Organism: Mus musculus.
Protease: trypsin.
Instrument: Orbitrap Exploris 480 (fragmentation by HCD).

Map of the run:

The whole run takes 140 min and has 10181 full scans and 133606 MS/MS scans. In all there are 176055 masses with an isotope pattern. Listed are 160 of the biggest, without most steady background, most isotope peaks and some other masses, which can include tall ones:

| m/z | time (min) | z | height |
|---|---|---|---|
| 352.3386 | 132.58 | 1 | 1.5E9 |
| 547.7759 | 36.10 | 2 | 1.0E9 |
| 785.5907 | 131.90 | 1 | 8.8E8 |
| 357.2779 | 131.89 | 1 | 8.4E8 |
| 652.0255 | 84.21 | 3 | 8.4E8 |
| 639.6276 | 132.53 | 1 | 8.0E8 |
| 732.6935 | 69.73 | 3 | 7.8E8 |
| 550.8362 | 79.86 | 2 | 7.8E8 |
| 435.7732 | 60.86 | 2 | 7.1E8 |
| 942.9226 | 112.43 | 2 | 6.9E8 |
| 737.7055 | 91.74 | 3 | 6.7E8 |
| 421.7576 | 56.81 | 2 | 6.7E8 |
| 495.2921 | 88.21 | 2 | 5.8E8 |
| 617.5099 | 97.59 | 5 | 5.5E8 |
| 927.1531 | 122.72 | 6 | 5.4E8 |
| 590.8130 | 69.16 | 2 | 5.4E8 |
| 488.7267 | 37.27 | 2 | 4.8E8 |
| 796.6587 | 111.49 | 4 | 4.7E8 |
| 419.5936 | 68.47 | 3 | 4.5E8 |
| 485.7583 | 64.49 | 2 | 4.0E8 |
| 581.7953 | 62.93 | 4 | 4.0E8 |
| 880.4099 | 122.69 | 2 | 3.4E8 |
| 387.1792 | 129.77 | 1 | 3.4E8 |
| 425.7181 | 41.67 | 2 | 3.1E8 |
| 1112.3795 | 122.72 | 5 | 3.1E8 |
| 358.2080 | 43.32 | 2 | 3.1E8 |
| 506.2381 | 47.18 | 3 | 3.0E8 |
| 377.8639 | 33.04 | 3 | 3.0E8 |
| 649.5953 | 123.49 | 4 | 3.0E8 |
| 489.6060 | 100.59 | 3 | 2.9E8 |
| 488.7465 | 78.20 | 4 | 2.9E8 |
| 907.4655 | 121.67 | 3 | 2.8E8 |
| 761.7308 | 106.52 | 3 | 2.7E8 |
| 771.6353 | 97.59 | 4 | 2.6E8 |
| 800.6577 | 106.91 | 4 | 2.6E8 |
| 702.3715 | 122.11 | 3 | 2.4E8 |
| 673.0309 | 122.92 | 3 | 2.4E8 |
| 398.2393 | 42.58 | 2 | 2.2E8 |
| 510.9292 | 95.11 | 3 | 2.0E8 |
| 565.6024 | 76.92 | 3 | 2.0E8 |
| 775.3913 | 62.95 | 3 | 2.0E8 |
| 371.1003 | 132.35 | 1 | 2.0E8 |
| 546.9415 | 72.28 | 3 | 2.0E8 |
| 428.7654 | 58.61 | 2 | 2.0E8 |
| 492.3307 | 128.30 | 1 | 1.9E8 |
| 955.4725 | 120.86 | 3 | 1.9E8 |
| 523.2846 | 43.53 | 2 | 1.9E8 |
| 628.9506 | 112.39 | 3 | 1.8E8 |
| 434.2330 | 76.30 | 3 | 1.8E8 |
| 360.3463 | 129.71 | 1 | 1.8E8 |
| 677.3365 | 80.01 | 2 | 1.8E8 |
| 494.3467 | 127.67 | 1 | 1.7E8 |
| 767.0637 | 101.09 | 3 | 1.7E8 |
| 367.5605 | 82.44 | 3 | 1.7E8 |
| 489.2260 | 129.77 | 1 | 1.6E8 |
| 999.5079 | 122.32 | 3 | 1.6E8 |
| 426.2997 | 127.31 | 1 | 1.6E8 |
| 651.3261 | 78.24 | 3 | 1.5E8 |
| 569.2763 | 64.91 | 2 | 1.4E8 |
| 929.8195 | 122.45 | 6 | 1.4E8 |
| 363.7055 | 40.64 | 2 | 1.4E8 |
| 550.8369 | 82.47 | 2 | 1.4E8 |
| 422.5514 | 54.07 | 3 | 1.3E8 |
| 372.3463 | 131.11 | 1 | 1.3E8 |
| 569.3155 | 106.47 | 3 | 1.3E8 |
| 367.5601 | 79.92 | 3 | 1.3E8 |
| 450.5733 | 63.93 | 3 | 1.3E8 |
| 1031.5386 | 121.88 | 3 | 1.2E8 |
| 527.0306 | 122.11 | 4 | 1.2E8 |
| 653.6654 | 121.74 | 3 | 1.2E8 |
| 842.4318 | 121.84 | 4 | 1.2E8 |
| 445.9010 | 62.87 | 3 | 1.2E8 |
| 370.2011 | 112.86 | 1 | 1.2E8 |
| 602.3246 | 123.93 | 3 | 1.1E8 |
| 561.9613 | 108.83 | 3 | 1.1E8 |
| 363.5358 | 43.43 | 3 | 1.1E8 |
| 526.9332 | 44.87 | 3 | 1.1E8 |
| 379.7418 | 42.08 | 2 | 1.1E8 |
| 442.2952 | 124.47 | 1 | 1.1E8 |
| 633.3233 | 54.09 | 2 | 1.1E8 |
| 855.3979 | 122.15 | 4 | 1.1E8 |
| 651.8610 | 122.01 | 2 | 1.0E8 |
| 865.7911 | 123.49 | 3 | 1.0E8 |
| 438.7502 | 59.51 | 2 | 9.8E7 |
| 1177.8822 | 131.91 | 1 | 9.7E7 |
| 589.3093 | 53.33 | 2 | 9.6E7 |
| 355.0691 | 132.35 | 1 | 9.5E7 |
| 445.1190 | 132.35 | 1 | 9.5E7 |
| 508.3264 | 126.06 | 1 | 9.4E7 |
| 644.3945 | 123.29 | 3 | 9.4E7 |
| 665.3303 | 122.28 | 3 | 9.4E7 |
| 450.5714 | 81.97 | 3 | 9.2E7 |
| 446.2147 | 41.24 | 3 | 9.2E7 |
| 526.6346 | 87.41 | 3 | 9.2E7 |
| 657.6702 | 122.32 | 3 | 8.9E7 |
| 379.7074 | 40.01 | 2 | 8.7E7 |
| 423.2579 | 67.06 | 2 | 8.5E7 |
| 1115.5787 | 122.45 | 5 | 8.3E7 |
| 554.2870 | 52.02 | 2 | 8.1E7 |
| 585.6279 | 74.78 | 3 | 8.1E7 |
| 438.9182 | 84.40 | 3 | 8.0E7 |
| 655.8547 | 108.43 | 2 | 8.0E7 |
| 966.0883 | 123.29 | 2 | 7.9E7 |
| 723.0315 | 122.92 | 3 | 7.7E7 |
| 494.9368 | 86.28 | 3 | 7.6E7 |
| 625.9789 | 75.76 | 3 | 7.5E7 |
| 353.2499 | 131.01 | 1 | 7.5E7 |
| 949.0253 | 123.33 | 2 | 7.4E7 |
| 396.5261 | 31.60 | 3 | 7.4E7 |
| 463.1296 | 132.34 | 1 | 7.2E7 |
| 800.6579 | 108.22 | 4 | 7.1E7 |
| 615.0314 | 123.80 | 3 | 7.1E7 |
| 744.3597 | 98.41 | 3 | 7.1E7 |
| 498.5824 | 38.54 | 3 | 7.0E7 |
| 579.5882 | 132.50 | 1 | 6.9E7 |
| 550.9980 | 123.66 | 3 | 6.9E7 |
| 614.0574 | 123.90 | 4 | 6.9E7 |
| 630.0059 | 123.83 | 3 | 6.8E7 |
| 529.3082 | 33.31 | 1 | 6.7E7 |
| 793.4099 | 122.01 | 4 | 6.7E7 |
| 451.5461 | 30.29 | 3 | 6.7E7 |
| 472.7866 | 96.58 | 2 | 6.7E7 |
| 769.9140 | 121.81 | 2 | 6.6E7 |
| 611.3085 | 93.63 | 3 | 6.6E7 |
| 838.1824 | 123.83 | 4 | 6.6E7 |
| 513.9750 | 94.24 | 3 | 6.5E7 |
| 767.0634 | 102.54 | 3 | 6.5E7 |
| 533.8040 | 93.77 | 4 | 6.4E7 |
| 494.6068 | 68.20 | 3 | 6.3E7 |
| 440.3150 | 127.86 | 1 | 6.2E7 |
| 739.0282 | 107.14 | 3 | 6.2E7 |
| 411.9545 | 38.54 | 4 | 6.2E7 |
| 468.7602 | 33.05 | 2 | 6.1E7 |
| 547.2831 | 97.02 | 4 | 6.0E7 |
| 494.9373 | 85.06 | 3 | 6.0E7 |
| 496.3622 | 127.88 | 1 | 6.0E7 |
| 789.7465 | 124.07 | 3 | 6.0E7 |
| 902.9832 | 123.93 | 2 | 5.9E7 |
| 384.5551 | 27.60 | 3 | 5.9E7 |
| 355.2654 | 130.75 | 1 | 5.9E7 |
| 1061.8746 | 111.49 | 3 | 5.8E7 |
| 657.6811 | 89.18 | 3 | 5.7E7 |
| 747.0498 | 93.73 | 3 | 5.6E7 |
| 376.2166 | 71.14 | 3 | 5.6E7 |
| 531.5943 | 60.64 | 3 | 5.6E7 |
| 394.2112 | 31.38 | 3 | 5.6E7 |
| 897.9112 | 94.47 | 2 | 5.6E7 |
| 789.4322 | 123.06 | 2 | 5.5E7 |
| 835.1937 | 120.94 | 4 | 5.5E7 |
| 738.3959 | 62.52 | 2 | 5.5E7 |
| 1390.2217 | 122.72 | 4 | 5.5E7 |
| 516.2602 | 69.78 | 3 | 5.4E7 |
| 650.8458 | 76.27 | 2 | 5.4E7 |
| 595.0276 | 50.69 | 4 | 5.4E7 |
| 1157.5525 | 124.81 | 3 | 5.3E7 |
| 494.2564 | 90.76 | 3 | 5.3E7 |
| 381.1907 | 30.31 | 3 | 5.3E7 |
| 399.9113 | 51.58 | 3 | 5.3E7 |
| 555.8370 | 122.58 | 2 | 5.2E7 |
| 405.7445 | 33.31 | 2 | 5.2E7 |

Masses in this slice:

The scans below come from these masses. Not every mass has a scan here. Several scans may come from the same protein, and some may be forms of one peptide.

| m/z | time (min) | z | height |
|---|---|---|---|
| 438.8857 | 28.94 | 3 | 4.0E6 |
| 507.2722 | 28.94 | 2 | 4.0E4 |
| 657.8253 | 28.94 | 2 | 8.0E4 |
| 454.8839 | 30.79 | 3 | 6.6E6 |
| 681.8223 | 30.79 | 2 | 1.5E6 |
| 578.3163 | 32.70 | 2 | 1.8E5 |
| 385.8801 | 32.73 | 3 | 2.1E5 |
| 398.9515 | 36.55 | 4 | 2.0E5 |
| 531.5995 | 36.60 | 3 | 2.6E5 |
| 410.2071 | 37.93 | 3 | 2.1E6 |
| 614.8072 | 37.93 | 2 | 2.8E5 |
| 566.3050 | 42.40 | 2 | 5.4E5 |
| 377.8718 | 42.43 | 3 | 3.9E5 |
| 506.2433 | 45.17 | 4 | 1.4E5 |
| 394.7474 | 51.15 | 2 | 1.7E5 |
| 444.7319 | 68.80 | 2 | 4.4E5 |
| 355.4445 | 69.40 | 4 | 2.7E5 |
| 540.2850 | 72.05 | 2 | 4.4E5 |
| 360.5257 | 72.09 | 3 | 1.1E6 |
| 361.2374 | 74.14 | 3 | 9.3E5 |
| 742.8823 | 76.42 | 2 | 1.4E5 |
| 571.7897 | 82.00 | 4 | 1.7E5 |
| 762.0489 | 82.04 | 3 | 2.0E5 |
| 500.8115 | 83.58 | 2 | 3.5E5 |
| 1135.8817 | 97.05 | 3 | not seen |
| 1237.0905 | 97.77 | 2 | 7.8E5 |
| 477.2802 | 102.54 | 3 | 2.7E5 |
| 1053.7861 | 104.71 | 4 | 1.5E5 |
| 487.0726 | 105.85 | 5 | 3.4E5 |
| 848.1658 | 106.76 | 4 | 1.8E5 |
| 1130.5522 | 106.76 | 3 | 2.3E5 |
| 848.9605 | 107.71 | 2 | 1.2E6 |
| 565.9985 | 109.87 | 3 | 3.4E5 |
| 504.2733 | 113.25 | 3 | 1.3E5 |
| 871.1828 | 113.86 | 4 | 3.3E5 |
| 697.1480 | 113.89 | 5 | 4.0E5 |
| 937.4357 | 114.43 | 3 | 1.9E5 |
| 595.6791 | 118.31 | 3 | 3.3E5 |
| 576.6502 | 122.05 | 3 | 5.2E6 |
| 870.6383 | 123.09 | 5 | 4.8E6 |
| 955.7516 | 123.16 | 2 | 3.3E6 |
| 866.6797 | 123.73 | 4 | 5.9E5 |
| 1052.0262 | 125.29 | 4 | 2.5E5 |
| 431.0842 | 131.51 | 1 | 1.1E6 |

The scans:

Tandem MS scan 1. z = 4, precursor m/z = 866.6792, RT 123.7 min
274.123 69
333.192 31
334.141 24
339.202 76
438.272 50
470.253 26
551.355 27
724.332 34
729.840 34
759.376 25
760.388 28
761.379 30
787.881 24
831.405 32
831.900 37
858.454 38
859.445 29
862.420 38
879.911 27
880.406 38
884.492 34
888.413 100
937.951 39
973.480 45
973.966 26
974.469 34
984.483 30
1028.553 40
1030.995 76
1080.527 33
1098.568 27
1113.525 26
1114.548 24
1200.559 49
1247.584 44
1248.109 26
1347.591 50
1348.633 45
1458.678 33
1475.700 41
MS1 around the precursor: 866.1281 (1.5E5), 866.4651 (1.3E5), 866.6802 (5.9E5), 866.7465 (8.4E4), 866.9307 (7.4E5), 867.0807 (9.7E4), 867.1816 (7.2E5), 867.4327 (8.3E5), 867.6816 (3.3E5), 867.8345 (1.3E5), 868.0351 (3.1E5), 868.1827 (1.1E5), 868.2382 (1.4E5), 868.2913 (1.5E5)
Possible identities:
* AAMFPLQVLGFEVDAVNSVQFSNHTGYAHWK (confident)
Peak labels:
888.413  y15 2+
339.202  int PLQ
1030.995  y18 2+
274.123  b3
438.272  int PLQV
1200.559  y10
973.480  y17 2+
1475.700  y12
1028.553  b10
937.951  y16 2+
858.454  b8
880.406  y15-NH3 2+ isotope
862.420  y7
831.900  y14 2+ isotope
729.840  y12-NH3 2+
1080.527  y19 2+
1458.678  y12-NH3
831.405  y14 2+
333.192  y2
761.379  y6
879.911  y15-NH3 2+
551.355  int PLQVL
1113.525  y9
470.253  y3
759.376  b7
334.141  int GFE
787.881  y13 2+

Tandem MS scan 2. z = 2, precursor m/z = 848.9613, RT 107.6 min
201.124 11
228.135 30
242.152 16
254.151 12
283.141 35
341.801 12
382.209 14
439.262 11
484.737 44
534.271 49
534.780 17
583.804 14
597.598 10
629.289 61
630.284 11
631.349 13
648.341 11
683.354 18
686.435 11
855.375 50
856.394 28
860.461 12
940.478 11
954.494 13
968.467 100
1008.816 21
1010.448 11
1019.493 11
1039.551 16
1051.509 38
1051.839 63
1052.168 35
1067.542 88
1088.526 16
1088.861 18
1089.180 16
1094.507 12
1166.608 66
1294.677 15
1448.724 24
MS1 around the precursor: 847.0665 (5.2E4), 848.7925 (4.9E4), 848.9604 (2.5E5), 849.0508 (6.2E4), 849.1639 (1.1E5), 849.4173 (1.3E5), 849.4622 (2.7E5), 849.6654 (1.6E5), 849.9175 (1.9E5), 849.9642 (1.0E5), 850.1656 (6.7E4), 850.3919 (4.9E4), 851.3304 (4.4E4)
Possible identities:
* RDIEDPEIVVQATVL (confident)
Peak labels:
968.467  b8
1067.542  b9
1166.608  b10
629.289  b5
855.375  b7
534.271  b9 2+
484.737  b8 2+
228.135  int VQ
1448.724  b13-H2O
683.354  b12 2+
1294.677  b11
583.804  b10 2+
201.124  int TV
940.478  a8

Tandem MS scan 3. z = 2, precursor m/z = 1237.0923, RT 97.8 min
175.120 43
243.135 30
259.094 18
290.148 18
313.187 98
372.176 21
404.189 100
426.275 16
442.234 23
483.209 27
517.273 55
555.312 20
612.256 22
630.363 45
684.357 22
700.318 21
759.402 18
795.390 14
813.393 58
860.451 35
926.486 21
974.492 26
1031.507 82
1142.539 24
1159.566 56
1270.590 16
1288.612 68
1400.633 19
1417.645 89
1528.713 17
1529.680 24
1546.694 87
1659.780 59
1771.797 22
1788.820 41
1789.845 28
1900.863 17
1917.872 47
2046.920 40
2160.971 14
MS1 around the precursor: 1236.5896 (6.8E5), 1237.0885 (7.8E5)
Possible identities: no confident match

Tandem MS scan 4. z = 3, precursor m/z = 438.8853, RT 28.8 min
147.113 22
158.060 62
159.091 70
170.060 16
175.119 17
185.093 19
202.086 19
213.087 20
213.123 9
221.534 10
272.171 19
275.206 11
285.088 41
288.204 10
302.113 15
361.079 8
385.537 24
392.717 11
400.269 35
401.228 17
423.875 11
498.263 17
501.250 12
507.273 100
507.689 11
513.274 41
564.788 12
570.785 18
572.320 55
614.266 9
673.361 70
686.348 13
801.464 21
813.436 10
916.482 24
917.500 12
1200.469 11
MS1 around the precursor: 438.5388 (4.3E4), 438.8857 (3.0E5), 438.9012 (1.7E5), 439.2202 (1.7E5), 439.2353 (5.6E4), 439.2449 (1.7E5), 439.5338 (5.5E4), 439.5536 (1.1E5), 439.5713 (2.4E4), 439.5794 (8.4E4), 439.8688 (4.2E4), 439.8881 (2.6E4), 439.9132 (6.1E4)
Possible identities:
* WDPDKTGDKPR (confident)
Peak labels:
507.273  y9 2+
673.361  y6
159.091  W immonium
572.320  y5
400.269  y3
916.482  y8
801.464  y7
213.087  int DP
272.171  y2
185.093  int DP-CO
175.119  y1
498.263  y4-NH3
401.228  y7 2+
302.113  b2
564.788  y10 2+
392.717  y7-NH3 2+

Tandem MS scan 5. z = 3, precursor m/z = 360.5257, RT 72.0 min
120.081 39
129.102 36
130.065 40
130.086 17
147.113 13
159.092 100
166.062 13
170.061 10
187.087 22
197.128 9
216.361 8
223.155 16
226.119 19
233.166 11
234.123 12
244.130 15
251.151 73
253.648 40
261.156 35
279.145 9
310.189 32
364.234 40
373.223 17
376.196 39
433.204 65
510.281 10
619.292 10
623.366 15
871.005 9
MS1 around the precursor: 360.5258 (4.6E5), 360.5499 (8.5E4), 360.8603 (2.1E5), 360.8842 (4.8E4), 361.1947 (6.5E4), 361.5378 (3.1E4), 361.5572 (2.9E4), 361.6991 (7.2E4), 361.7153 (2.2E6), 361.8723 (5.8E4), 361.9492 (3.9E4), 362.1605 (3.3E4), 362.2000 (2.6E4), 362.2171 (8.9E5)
Possible identities:
* LHIPWGDNK (confident)
Peak labels:
159.092  W immonium
251.151  b2
433.204  y4
364.234  b3
129.102  y1-H2O
261.156  y2
130.086  y1-NH3
223.155  a2
244.130  y2-NH3
147.113  y1

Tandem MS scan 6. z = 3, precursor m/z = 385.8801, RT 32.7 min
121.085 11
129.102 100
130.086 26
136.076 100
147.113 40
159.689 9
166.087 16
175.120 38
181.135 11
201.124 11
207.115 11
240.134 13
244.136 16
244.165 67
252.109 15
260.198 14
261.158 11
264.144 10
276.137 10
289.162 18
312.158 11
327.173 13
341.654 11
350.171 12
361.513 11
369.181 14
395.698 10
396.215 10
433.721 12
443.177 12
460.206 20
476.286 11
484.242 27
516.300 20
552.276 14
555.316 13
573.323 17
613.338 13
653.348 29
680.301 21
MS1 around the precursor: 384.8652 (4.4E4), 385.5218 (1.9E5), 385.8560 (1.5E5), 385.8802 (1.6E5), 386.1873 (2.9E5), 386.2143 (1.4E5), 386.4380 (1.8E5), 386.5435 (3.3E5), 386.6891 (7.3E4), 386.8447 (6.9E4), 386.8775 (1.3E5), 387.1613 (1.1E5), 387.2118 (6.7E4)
Possible identities:
* KEEPVEVTPK (fairly confident)
Peak labels:
129.102  y1-H2O
244.165  y2
147.113  y1
484.242  b4
130.086  y1-NH3
573.323  y5
369.181  b3-H2O
240.134  b2-H2O
555.316  y5-H2O

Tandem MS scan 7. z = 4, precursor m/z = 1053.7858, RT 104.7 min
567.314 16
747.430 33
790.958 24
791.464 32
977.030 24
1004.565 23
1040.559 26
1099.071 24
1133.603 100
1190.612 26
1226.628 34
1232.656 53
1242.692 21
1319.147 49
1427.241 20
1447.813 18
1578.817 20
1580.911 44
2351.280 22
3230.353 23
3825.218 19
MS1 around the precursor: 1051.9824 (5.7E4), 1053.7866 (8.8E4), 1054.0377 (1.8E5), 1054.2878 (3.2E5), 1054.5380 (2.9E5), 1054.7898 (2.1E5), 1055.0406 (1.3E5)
Possible identities:
* KPPVPLDWAEVQSQGEANADQQNEPQLGLKDQQVLDVK (tentative)
Peak labels:
1133.603  b10
1232.656  b11
1319.147  y24 2+
1580.911  y14
747.430  b7
791.464  y14 2+ isotope
1190.612  y21 2+
1040.559  y18 2+
790.958  y14 2+
1004.565  b9
1242.692  y11
567.314  b10 2+

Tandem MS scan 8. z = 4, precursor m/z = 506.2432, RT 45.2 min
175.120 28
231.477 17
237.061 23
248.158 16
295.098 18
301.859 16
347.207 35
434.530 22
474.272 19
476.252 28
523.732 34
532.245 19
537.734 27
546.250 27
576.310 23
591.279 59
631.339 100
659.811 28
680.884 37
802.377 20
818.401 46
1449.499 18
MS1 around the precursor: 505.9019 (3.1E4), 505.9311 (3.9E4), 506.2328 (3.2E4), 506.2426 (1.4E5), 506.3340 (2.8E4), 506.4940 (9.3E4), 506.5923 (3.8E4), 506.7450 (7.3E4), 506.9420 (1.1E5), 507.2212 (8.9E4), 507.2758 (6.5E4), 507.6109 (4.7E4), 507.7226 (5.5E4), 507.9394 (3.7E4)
Possible identities:
* KELDHEDSHLNLDETAR (fairly confident)
Peak labels:
591.279  y5
818.401  y7
347.207  y3
476.252  y4
659.811  b11 2+
175.120  y1
546.250  b9 2+
537.734  b9-NH3 2+

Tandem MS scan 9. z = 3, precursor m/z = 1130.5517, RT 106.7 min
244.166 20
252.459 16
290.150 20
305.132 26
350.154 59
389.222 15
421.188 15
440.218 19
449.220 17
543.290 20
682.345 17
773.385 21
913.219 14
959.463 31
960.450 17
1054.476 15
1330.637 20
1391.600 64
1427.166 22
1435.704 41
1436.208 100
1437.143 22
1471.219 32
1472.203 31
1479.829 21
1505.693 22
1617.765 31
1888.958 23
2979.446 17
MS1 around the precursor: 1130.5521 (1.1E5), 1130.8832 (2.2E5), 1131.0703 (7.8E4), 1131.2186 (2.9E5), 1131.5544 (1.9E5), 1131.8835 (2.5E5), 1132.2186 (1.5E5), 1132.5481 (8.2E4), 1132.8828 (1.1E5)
Possible identities:
* FAMVAPDVQIEDGKGTILISSEEGETEANNPK (fairly confident)
Peak labels:
1436.208  y27 2+ isotope
1391.600  y13
350.154  b3
1435.704  y27 2+
1471.219  y28 2+
959.463  b9
1617.765  y15
773.385  y7
543.290  y5
244.166  y2
440.218  int PDVQ
682.345  int PDVQIE
449.220  b4

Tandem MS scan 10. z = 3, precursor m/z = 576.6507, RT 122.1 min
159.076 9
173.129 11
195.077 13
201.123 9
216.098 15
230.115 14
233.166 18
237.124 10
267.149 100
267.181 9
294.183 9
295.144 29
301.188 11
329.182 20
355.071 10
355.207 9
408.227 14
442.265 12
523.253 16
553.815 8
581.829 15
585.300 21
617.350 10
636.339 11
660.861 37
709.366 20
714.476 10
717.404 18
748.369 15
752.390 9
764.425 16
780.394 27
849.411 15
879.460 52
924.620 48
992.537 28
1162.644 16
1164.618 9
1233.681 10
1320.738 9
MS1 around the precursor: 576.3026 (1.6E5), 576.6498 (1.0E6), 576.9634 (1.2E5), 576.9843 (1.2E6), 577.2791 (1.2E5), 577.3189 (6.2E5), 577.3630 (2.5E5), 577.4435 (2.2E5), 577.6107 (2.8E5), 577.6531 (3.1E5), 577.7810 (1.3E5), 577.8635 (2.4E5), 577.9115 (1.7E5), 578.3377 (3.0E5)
Possible identities:
* FFLSAGLIDKIDNFK (confident)
Peak labels:
267.149  a2
879.460  y7
660.861  b12 2+
295.144  b2
992.537  y8
709.366  b13-NH3 2+
329.182  int LSAG
717.404  y13 2+
764.425  y6
1162.644  y10
523.253  y4
216.098  int SAG
581.829  y10 2+
408.227  b3
636.339  y5
173.129  int LS-CO
617.350  y11 2+
1233.681  y11
201.123  int LS
1320.738  b12
159.076  int SA
294.183  y2

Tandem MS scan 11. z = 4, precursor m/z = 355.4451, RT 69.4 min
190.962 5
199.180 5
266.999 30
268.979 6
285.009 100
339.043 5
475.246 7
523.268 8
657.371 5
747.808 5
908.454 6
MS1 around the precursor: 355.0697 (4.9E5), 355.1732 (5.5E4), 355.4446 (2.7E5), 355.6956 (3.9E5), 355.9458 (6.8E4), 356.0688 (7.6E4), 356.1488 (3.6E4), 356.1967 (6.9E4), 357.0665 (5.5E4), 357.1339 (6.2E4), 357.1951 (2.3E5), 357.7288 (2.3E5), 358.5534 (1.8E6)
Possible identities:
* LIFHNHSIFYK (fairly confident)
Peak labels:
523.268  y8 2+
908.454  y7
199.180  a2
657.371  y5

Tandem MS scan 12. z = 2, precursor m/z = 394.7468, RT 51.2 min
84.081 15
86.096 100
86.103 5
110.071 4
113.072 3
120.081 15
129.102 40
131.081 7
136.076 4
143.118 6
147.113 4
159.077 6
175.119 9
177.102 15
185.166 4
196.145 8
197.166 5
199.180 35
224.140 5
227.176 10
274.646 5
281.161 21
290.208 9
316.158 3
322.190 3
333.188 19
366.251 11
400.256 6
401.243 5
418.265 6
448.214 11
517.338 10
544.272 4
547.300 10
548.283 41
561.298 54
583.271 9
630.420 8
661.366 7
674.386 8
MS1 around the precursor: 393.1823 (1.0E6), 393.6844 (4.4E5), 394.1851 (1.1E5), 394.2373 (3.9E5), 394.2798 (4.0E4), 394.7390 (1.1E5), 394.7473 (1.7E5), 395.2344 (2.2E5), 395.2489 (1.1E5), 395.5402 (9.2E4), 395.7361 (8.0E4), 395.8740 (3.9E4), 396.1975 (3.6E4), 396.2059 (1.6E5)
Possible identities: no reliable match

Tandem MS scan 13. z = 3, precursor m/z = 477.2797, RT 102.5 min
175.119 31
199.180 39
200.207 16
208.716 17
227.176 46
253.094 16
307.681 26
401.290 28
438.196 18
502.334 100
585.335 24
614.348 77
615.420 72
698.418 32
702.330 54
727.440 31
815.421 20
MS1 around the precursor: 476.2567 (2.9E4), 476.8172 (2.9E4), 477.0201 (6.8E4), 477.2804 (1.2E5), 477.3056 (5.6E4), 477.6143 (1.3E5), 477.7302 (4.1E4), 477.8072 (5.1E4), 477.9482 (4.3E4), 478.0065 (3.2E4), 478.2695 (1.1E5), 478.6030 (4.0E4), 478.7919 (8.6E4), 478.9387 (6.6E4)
Possible identities:
* KEVSEEILTILR (fairly confident)
Peak labels:
502.334  y4
615.420  y5
702.330  b6
227.176  int IL
199.180  int IL-CO
175.119  y1
401.290  y3
815.421  b7

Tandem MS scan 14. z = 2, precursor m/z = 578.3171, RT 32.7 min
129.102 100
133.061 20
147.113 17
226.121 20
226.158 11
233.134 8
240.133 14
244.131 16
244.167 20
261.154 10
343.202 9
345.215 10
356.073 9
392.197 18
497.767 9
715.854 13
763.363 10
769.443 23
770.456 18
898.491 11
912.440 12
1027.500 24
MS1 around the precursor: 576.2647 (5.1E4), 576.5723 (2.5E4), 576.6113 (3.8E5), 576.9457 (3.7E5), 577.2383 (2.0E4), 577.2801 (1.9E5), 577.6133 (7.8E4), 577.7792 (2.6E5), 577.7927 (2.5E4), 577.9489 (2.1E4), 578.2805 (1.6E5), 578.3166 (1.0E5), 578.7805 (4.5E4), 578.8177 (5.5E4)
Possible identities:
* KEEPVEVTPK (confident)
Peak labels:
129.102  y1-H2O
769.443  y7
244.167  y2
147.113  y1
240.133  b2-H2O
226.158  y2-H2O
898.491  y8
345.215  y3

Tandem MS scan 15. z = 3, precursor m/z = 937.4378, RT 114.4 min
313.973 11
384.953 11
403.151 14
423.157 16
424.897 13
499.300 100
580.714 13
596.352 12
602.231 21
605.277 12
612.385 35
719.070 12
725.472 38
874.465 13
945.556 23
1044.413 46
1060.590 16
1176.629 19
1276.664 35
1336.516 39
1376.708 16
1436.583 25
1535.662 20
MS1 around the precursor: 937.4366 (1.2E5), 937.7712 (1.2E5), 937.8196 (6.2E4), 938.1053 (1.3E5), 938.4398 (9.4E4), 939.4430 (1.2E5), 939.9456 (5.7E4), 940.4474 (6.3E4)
Possible identities:
* HWDYPSEEYEVVTDDGYILPINR (fairly confident)
Peak labels:
499.300  y4
1044.413  b8
1336.516  b10
725.472  y6
612.385  y5
1276.664  y11
945.556  y8
602.231  b4
1060.590  y9

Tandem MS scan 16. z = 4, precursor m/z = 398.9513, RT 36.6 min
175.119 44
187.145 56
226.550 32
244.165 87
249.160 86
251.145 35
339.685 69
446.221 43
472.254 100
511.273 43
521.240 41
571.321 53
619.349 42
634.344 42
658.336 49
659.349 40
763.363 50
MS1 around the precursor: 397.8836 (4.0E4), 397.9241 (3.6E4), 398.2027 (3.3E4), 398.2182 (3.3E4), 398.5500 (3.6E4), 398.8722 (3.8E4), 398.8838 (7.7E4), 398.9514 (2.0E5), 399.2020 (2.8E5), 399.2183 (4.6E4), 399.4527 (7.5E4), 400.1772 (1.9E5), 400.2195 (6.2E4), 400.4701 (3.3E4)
Possible identities:
* KEHDPVGQMVNNPK (fairly confident)
Peak labels:
472.254  y4
244.165  y2
571.321  y5
763.363  b7
446.221  b8 2+

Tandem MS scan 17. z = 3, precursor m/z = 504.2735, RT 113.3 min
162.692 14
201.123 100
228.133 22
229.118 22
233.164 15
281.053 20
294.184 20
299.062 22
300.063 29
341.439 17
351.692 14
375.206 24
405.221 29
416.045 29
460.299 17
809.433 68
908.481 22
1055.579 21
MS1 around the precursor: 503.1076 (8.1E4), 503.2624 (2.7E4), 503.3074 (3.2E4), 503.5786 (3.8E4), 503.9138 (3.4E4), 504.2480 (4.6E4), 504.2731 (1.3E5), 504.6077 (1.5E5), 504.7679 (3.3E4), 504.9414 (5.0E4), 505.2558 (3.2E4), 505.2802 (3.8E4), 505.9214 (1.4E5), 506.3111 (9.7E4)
Possible identities:
* DIVQFVPFRDFK (fairly confident)
Peak labels:
201.123  a2
809.433  y6
405.221  y6 2+
375.206  int VQF
229.118  b2
228.133  int VQ
908.481  y7
1055.579  y8
294.184  y2

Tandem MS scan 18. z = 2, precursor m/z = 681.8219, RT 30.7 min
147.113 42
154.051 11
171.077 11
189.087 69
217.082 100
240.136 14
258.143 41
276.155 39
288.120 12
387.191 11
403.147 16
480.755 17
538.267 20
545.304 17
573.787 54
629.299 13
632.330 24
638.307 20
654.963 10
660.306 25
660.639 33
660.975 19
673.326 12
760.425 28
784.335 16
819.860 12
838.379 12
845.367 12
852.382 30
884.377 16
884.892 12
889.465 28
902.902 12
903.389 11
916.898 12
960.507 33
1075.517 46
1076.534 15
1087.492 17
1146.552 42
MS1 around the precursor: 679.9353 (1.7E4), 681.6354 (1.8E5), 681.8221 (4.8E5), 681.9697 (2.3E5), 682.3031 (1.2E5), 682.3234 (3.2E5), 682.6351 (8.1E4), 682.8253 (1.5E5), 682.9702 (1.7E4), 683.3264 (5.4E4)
Possible identities:
* SEADAEKNLEEK (confident)
Peak labels:
217.082  b2
189.087  a2
573.787  y10 2+
1075.517  y9
1146.552  y10
147.113  y1
258.143  y2-H2O
276.155  y2
960.507  y8
889.465  y7
760.425  y6
632.330  y5
538.267  y9 2+
638.307  y11 2+
480.755  y8 2+
1087.492  b10
403.147  b4
629.299  y11-H2O 2+
288.120  b3
845.367  b8
387.191  y3-H2O

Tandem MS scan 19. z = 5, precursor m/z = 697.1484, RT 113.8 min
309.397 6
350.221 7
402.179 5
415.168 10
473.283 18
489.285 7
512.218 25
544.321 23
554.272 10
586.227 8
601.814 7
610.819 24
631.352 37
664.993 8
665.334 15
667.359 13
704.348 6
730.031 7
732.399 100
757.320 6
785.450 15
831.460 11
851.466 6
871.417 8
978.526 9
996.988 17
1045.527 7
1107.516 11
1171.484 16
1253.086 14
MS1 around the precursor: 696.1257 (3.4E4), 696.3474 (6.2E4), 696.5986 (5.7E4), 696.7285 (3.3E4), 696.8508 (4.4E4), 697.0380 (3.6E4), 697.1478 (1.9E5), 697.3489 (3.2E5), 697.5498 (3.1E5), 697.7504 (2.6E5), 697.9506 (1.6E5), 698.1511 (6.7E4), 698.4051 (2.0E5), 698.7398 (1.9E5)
Possible identities:
* VHLAEKGDGAELIWDKDDPPAMDFVTSAANLR (fairly confident)
Peak labels:
732.399  y7
631.352  y6
512.218  int PPAMD
610.819  b12 2+
544.321  y5
473.283  y4
996.988  b18 2+
667.359  b13 2+
831.460  y8
554.272  b11 2+
978.526  y9
664.993  b18 3+
350.221  b3
601.814  b12-H2O 2+

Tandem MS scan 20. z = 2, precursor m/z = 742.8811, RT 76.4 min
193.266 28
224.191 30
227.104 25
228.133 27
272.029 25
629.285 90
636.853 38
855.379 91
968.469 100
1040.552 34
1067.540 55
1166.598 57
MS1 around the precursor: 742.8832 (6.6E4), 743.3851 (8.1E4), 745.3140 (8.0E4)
Against scan 2, the neutral mass is about 212.16 Da lighter. Recurring here: that scan's b5, b7, b8, b9 and b10.
Possible identities:
* RDIEDPEIVVQAT (fairly confident)
Peak labels:
968.469  b8
855.379  b7
629.285  b5
1166.598  b10
1067.540  b9
228.133  int VQ

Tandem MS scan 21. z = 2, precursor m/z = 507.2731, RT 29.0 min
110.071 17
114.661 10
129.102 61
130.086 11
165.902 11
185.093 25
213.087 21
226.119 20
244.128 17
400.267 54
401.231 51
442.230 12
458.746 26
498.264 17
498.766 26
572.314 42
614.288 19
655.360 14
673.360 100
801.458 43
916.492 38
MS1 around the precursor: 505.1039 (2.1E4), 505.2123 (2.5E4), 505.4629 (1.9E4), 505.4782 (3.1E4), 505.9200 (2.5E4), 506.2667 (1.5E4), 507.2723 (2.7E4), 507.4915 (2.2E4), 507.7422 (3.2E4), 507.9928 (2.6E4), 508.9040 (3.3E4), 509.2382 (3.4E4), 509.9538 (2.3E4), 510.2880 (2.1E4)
Compared with scan 4, this peptide measures about 301.10 Da lighter. The two peak together, so the shorter may have broken off the longer in the ion source. Shared peaks include that scan's y3, y5, y6, y7, y7 2+ and y8.
Possible identities:
* PDKTGDKPR (confident)
Peak labels:
673.360  y6
400.267  y3
401.231  y7 2+
801.458  y7
572.314  y5
916.492  y8
458.746  y8 2+
185.093  a2
213.087  b2
498.264  parent-H2O 2+
244.128  int DK
442.230  b4

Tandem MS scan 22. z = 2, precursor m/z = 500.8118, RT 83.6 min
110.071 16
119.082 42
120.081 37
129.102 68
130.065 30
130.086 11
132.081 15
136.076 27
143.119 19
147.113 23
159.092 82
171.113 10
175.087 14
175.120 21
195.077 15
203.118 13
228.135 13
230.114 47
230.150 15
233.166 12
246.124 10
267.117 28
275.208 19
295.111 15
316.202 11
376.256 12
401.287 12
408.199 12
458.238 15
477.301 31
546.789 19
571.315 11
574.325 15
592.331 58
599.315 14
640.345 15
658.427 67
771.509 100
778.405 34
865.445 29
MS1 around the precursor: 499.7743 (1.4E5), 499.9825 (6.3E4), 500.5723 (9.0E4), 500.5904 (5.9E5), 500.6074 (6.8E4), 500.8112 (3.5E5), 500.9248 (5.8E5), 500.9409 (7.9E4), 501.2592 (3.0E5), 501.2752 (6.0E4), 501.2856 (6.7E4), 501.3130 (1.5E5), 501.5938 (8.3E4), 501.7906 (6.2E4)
Possible identities:
* TQLSAVLLR (leaning)
Peak labels:
771.509  y7
658.427  y6
230.114  b2
175.120  y1
401.287  y3

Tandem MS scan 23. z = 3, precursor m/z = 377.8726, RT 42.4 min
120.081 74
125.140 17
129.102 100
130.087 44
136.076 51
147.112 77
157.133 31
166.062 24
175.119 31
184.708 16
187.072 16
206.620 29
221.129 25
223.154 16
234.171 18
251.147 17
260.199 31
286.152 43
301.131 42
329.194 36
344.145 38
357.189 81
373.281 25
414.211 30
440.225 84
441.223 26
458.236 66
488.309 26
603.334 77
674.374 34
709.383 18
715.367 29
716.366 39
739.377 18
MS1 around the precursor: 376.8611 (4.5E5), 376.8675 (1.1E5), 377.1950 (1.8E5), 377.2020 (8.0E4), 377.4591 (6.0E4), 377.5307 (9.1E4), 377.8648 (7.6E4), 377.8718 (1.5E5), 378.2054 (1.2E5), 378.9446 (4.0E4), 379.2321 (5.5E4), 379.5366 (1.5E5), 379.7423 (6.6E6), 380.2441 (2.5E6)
Possible identities:
* REATADDLIK (confident)
Peak labels:
129.102  y1-H2O
440.225  b4-H2O
357.189  b3
147.112  y1
603.334  y5
458.236  b4
130.087  y1-NH3
286.152  b2
344.145  int DDL
329.194  a3
674.374  y6
260.199  y2
488.309  y4
373.281  y3
187.072  int AD

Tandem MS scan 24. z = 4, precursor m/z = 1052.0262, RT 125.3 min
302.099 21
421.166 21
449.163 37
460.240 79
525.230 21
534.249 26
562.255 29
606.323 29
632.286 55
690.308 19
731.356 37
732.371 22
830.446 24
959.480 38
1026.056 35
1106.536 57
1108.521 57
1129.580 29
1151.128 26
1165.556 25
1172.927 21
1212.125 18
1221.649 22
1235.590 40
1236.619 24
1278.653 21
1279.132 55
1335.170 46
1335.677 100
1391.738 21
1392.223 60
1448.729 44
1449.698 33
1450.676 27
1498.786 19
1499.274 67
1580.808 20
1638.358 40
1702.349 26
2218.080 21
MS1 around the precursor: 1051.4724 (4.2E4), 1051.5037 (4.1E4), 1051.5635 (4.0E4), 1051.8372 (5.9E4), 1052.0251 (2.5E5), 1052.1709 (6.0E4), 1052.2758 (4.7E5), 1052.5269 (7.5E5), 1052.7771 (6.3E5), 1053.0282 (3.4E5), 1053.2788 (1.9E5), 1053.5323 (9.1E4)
Possible identities:
* LQADDFLQDYTLLINILHSEDLGKDVEFEVVGDSPEK (fairly confident)
Peak labels:
1335.677  y24 2+ isotope
460.240  y4
1106.536  y10
1108.521  y20 2+
632.286  y6
1335.170  y24 2+
1235.590  y11
959.480  y9
731.356  y7
449.163  int ADDF
1449.698  y13
302.099  int ADD
525.230  b5-H2O
1391.738  y25 2+
1498.786  y27 2+
690.308  b6

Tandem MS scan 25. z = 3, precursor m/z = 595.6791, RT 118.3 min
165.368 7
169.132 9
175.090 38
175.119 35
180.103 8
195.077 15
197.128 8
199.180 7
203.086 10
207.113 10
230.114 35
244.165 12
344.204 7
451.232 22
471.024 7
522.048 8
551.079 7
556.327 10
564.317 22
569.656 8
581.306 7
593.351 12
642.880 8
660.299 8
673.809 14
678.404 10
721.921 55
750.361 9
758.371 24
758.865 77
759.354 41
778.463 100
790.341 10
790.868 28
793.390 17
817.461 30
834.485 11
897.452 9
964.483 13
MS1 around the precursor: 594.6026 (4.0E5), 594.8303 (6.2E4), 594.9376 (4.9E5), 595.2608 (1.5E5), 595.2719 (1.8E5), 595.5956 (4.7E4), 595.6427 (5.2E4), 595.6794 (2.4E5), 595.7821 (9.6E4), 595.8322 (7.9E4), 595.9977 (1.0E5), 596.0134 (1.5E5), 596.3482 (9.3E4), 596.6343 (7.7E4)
Possible identities:
* TQLSAVLLRGEEILSR (fairly confident)
Peak labels:
778.463  y14 2+
721.921  y13 2+
230.114  b2
175.119  y1
593.351  y10 2+
678.404  y12 2+
642.880  y11 2+

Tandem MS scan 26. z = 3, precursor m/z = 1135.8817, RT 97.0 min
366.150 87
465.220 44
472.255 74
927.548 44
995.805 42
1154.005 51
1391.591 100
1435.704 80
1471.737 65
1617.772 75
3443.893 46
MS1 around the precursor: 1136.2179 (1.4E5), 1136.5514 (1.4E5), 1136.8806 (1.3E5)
Relative to scan 9, the neutral mass is about 15.99 Da heavier. The peaks in common include that scan's y13, y15 and y27 2+. Shifted by that mass: that scan's b3 to 366.150, b4 to 465.220.
Possible identities:
* FAM(+15.99)VAPDVQIEDGKGTILISSEEGETEANNPK (tentative)
Peak labels:
1391.591  y13
366.150  b3
1435.704  y27 2+
1617.772  y15
472.255  y4
465.220  b4

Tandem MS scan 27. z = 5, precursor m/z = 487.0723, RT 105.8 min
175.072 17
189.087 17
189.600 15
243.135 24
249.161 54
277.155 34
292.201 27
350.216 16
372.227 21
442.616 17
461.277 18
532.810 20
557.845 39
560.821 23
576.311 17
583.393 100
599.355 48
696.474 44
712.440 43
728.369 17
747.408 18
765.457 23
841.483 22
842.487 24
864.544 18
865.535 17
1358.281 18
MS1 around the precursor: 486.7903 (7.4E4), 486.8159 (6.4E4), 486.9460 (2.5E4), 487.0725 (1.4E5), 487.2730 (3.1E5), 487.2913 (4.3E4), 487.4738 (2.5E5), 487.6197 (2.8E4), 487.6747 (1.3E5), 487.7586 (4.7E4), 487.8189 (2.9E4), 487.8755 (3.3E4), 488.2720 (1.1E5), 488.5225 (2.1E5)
Possible identities:
* SSEYERIEIPIHIVPHITIGK (tentative)
Peak labels:
557.845  y10 2+
765.457  y7
372.227  y10 3+
864.544  y8
175.072  b2

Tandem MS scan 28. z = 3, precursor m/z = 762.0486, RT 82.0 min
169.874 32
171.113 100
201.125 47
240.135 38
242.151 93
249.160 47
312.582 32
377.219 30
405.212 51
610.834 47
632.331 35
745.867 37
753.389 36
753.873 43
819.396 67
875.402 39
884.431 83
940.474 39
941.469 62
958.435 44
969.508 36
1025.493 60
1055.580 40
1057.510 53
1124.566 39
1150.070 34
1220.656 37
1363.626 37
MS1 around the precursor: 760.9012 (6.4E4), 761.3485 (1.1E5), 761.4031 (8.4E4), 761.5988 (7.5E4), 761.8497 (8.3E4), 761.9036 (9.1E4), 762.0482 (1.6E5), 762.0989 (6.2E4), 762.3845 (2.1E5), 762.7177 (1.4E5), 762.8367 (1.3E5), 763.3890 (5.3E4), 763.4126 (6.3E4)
Possible identities:
* GIAYIEFKSEADAEKNLEEK (fairly confident)
Peak labels:
171.113  b2
242.151  b3
819.396  y14 2+
1057.510  y18 2+
405.212  b4
753.873  b14-H2O 2+
940.474  b17 2+
875.402  y15-NH3 2+
745.867  y13 2+
632.331  y5
377.219  a4

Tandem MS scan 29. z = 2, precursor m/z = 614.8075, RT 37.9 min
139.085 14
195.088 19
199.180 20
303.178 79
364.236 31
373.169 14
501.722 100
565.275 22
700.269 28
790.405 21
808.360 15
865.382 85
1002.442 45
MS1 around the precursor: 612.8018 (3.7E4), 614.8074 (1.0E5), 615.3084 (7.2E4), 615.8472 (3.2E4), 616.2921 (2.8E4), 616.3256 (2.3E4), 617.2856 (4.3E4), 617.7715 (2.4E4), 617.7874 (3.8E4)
Possible identities:
* IIHGQDFDQR (confident)
Peak labels:
501.722  y8 2+
865.382  y7
303.178  y2
1002.442  y8
364.236  b3
565.275  y4
199.180  a2
195.088  int HG
808.360  y6

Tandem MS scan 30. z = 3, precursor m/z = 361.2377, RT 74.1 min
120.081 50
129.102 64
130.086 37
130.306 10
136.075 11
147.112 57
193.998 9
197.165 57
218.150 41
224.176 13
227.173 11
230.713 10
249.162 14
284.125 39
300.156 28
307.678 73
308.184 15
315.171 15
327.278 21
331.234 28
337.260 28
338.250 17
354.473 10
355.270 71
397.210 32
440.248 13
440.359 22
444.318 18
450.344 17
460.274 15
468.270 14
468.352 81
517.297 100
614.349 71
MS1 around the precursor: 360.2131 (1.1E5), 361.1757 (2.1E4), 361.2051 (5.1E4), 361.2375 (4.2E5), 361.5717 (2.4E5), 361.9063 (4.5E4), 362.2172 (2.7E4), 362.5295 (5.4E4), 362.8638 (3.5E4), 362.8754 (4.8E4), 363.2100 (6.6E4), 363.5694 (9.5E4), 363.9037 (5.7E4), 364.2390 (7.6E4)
Possible identities:
* KIIIPEIQK (fairly confident)
Peak labels:
517.297  y4
468.352  b4
307.678  y5 2+
355.270  b3
614.349  y5
129.102  y1-H2O
147.112  y1
130.086  y1-NH3
337.260  b3-H2O
440.359  a4
327.278  a3
450.344  b4-H2O
224.176  b2-H2O
227.173  int II

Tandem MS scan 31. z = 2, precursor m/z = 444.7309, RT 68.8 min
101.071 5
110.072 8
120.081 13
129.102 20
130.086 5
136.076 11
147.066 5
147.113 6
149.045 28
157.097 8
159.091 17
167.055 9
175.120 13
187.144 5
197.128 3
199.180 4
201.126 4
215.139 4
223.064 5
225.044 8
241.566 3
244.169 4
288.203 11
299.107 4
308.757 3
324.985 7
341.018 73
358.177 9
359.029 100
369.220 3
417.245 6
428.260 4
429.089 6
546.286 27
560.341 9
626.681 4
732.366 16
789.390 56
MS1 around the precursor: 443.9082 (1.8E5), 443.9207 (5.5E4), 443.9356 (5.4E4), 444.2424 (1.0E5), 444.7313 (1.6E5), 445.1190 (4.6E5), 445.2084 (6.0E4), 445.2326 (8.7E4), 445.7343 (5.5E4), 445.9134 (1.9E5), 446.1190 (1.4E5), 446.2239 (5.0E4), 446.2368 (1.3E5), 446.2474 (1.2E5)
Possible identities:
* VGWEELR (confident)
Peak labels:
789.390  y6
546.286  y4
129.102  a2
159.091  W immonium
732.366  y5
175.120  y1
288.203  y2
358.177  y5-NH3 2+
157.097  b2
417.245  y3

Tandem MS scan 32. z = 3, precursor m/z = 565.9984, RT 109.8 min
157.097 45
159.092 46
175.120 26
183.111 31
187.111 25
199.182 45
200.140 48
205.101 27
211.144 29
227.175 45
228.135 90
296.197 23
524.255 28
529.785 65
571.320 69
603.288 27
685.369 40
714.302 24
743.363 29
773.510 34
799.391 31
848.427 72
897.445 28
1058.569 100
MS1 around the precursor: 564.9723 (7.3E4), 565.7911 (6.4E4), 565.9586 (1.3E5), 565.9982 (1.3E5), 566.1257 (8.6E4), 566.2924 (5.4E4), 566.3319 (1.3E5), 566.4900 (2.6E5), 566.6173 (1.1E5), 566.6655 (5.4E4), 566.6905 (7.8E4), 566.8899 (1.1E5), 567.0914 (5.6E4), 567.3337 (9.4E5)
Possible identities:
* LNILLAPIYSVQHSK (fairly confident)
Peak labels:
1058.569  y9
228.135  b2
848.427  y7
529.785  y9 2+
200.140  a2
199.182  int IL-CO
227.175  int IL
685.369  y6
211.144  int PI

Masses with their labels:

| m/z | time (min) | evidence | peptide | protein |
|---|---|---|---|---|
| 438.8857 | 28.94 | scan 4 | WDPDKTGDKPR | Sdhb |
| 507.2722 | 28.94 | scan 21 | PDKTGDKPR | Sdhb |
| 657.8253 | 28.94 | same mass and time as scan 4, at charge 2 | WDPDKTGDKPR | Sdhb |
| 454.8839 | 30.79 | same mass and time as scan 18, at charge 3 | SEADAEKNLEEK | Ncl |
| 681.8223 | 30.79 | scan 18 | SEADAEKNLEEK | Ncl |
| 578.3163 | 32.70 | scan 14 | KEEPVEVTPK | Surf6 |
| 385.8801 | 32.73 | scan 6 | KEEPVEVTPK | Surf6 |
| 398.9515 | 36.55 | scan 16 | KEHDPVGQMVNNPK | Cse1l |
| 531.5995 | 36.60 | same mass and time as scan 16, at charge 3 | KEHDPVGQMVNNPK | Cse1l |
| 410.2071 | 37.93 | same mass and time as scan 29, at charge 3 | IIHGQDFDQR | Gna13 |
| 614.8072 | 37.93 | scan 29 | IIHGQDFDQR | Gna13 |
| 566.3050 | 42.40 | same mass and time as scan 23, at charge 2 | REATADDLIK | Ddb1 |
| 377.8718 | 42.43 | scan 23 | REATADDLIK | Ddb1 |
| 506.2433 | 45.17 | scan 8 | KELDHEDSHLNLDETAR | Brd9 |
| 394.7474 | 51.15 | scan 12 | unlabelled | - |
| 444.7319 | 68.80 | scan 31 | VGWEELR | Rcn3 |
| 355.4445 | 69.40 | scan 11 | LIFHNHSIFYK | Sp100 |
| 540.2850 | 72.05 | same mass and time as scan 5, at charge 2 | LHIPWGDNK | Gna13 |
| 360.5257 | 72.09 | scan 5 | LHIPWGDNK | Gna13 |
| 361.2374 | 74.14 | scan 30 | KIIIPEIQK | Cse1l |
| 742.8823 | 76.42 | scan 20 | RDIEDPEIVVQAT | Pdxk |
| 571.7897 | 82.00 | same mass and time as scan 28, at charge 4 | GIAYIEFKSEADAEKNLEEK | Ncl |
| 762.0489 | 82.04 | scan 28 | GIAYIEFKSEADAEKNLEEK | Ncl |
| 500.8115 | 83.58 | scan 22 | TQLSAVLLR (uncertain) | Icam1, if the peptide is right |
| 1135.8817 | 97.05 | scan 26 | FAM(+15.99)VAPDVQIEDGKGTILISSEEGETEANNPK (uncertain) | Uba2, if the peptide is right |
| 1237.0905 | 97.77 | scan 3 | unlabelled | - |
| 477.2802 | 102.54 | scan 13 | KEVSEEILTILR | Lipo3 |
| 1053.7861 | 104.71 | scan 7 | KPPVPLDWAEVQSQGEANADQQNEPQLGLKDQQVLDVK (uncertain) | Uba2, if the peptide is right |
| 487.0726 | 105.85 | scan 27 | SSEYERIEIPIHIVPHITIGK (uncertain) | Brcc3, if the peptide is right |
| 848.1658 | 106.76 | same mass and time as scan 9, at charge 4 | FAMVAPDVQIEDGKGTILISSEEGETEANNPK | Uba2 |
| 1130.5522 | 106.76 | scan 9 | FAMVAPDVQIEDGKGTILISSEEGETEANNPK | Uba2 |
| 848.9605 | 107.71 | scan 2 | RDIEDPEIVVQATVL | Pdxk |
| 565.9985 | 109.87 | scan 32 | LNILLAPIYSVQHSK | Lipo3 |
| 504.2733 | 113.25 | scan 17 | DIVQFVPFRDFK | Cpne6 |
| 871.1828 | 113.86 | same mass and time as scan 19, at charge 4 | VHLAEKGDGAELIWDKDDPPAMDFVTSAANLR | Uba2 |
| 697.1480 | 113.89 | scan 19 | VHLAEKGDGAELIWDKDDPPAMDFVTSAANLR | Uba2 |
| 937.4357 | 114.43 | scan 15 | HWDYPSEEYEVVTDDGYILPINR | Lipo3 |
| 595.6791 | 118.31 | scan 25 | TQLSAVLLRGEEILSR | Icam1 |
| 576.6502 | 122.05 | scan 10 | FFLSAGLIDKIDNFK | Tmem43 |
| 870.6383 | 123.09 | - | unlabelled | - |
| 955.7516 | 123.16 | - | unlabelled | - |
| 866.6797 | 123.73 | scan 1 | AAMFPLQVLGFEVDAVNSVQFSNHTGYAHWK | Pdxk |
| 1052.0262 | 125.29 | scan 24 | LQADDFLQDYTLLINILHSEDLGKDVEFEVVGDSPEK | Uba2 |
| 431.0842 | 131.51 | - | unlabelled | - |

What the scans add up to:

- Scans 1, 2 and 20: 3 peptides of Pyridoxal kinase (Pdxk, Q8K183). These scans cover residues 23-53 and 298-312 of its 312 residues.
- Scans 4 and 21: 2 peptides of Succinate dehydrogenase [ubiquinone] iron-sulfur subunit, mitochondrial (Sdhb, Q9CQA3). These scans cover residues 49-59 of its 282 residues.
- Scans 5 and 29: 2 peptides of Guanine nucleotide-binding protein subunit alpha-13 (Gna13, P27601). These scans cover residues 70-79 and 106-114 of its 377 residues.
- Scans 9, 19 and 24: 3 peptides of SUMO-activating enzyme subunit 2 (Uba2, Q9Z1F9). These scans cover residues 329-360, 471-502 and 515-551 of its 638 residues. Scans 7 and 26 may belong here too.
- Scans 13, 15 and 32: 3 peptides of Lipase (Lipo3, Q3UT41). These scans cover residues 39-61, 192-206 and 380-391 of its 399 residues.
- Scans 16 and 30: 2 peptides of Exportin-2 (Cse1l, Q9ERK4). These scans cover residues 824-832 and 912-925 of its 971 residues.
- Scans 18 and 28: 2 peptides of Nucleolin (Ncl, P09405). These scans cover residues 432-451 of its 707 residues.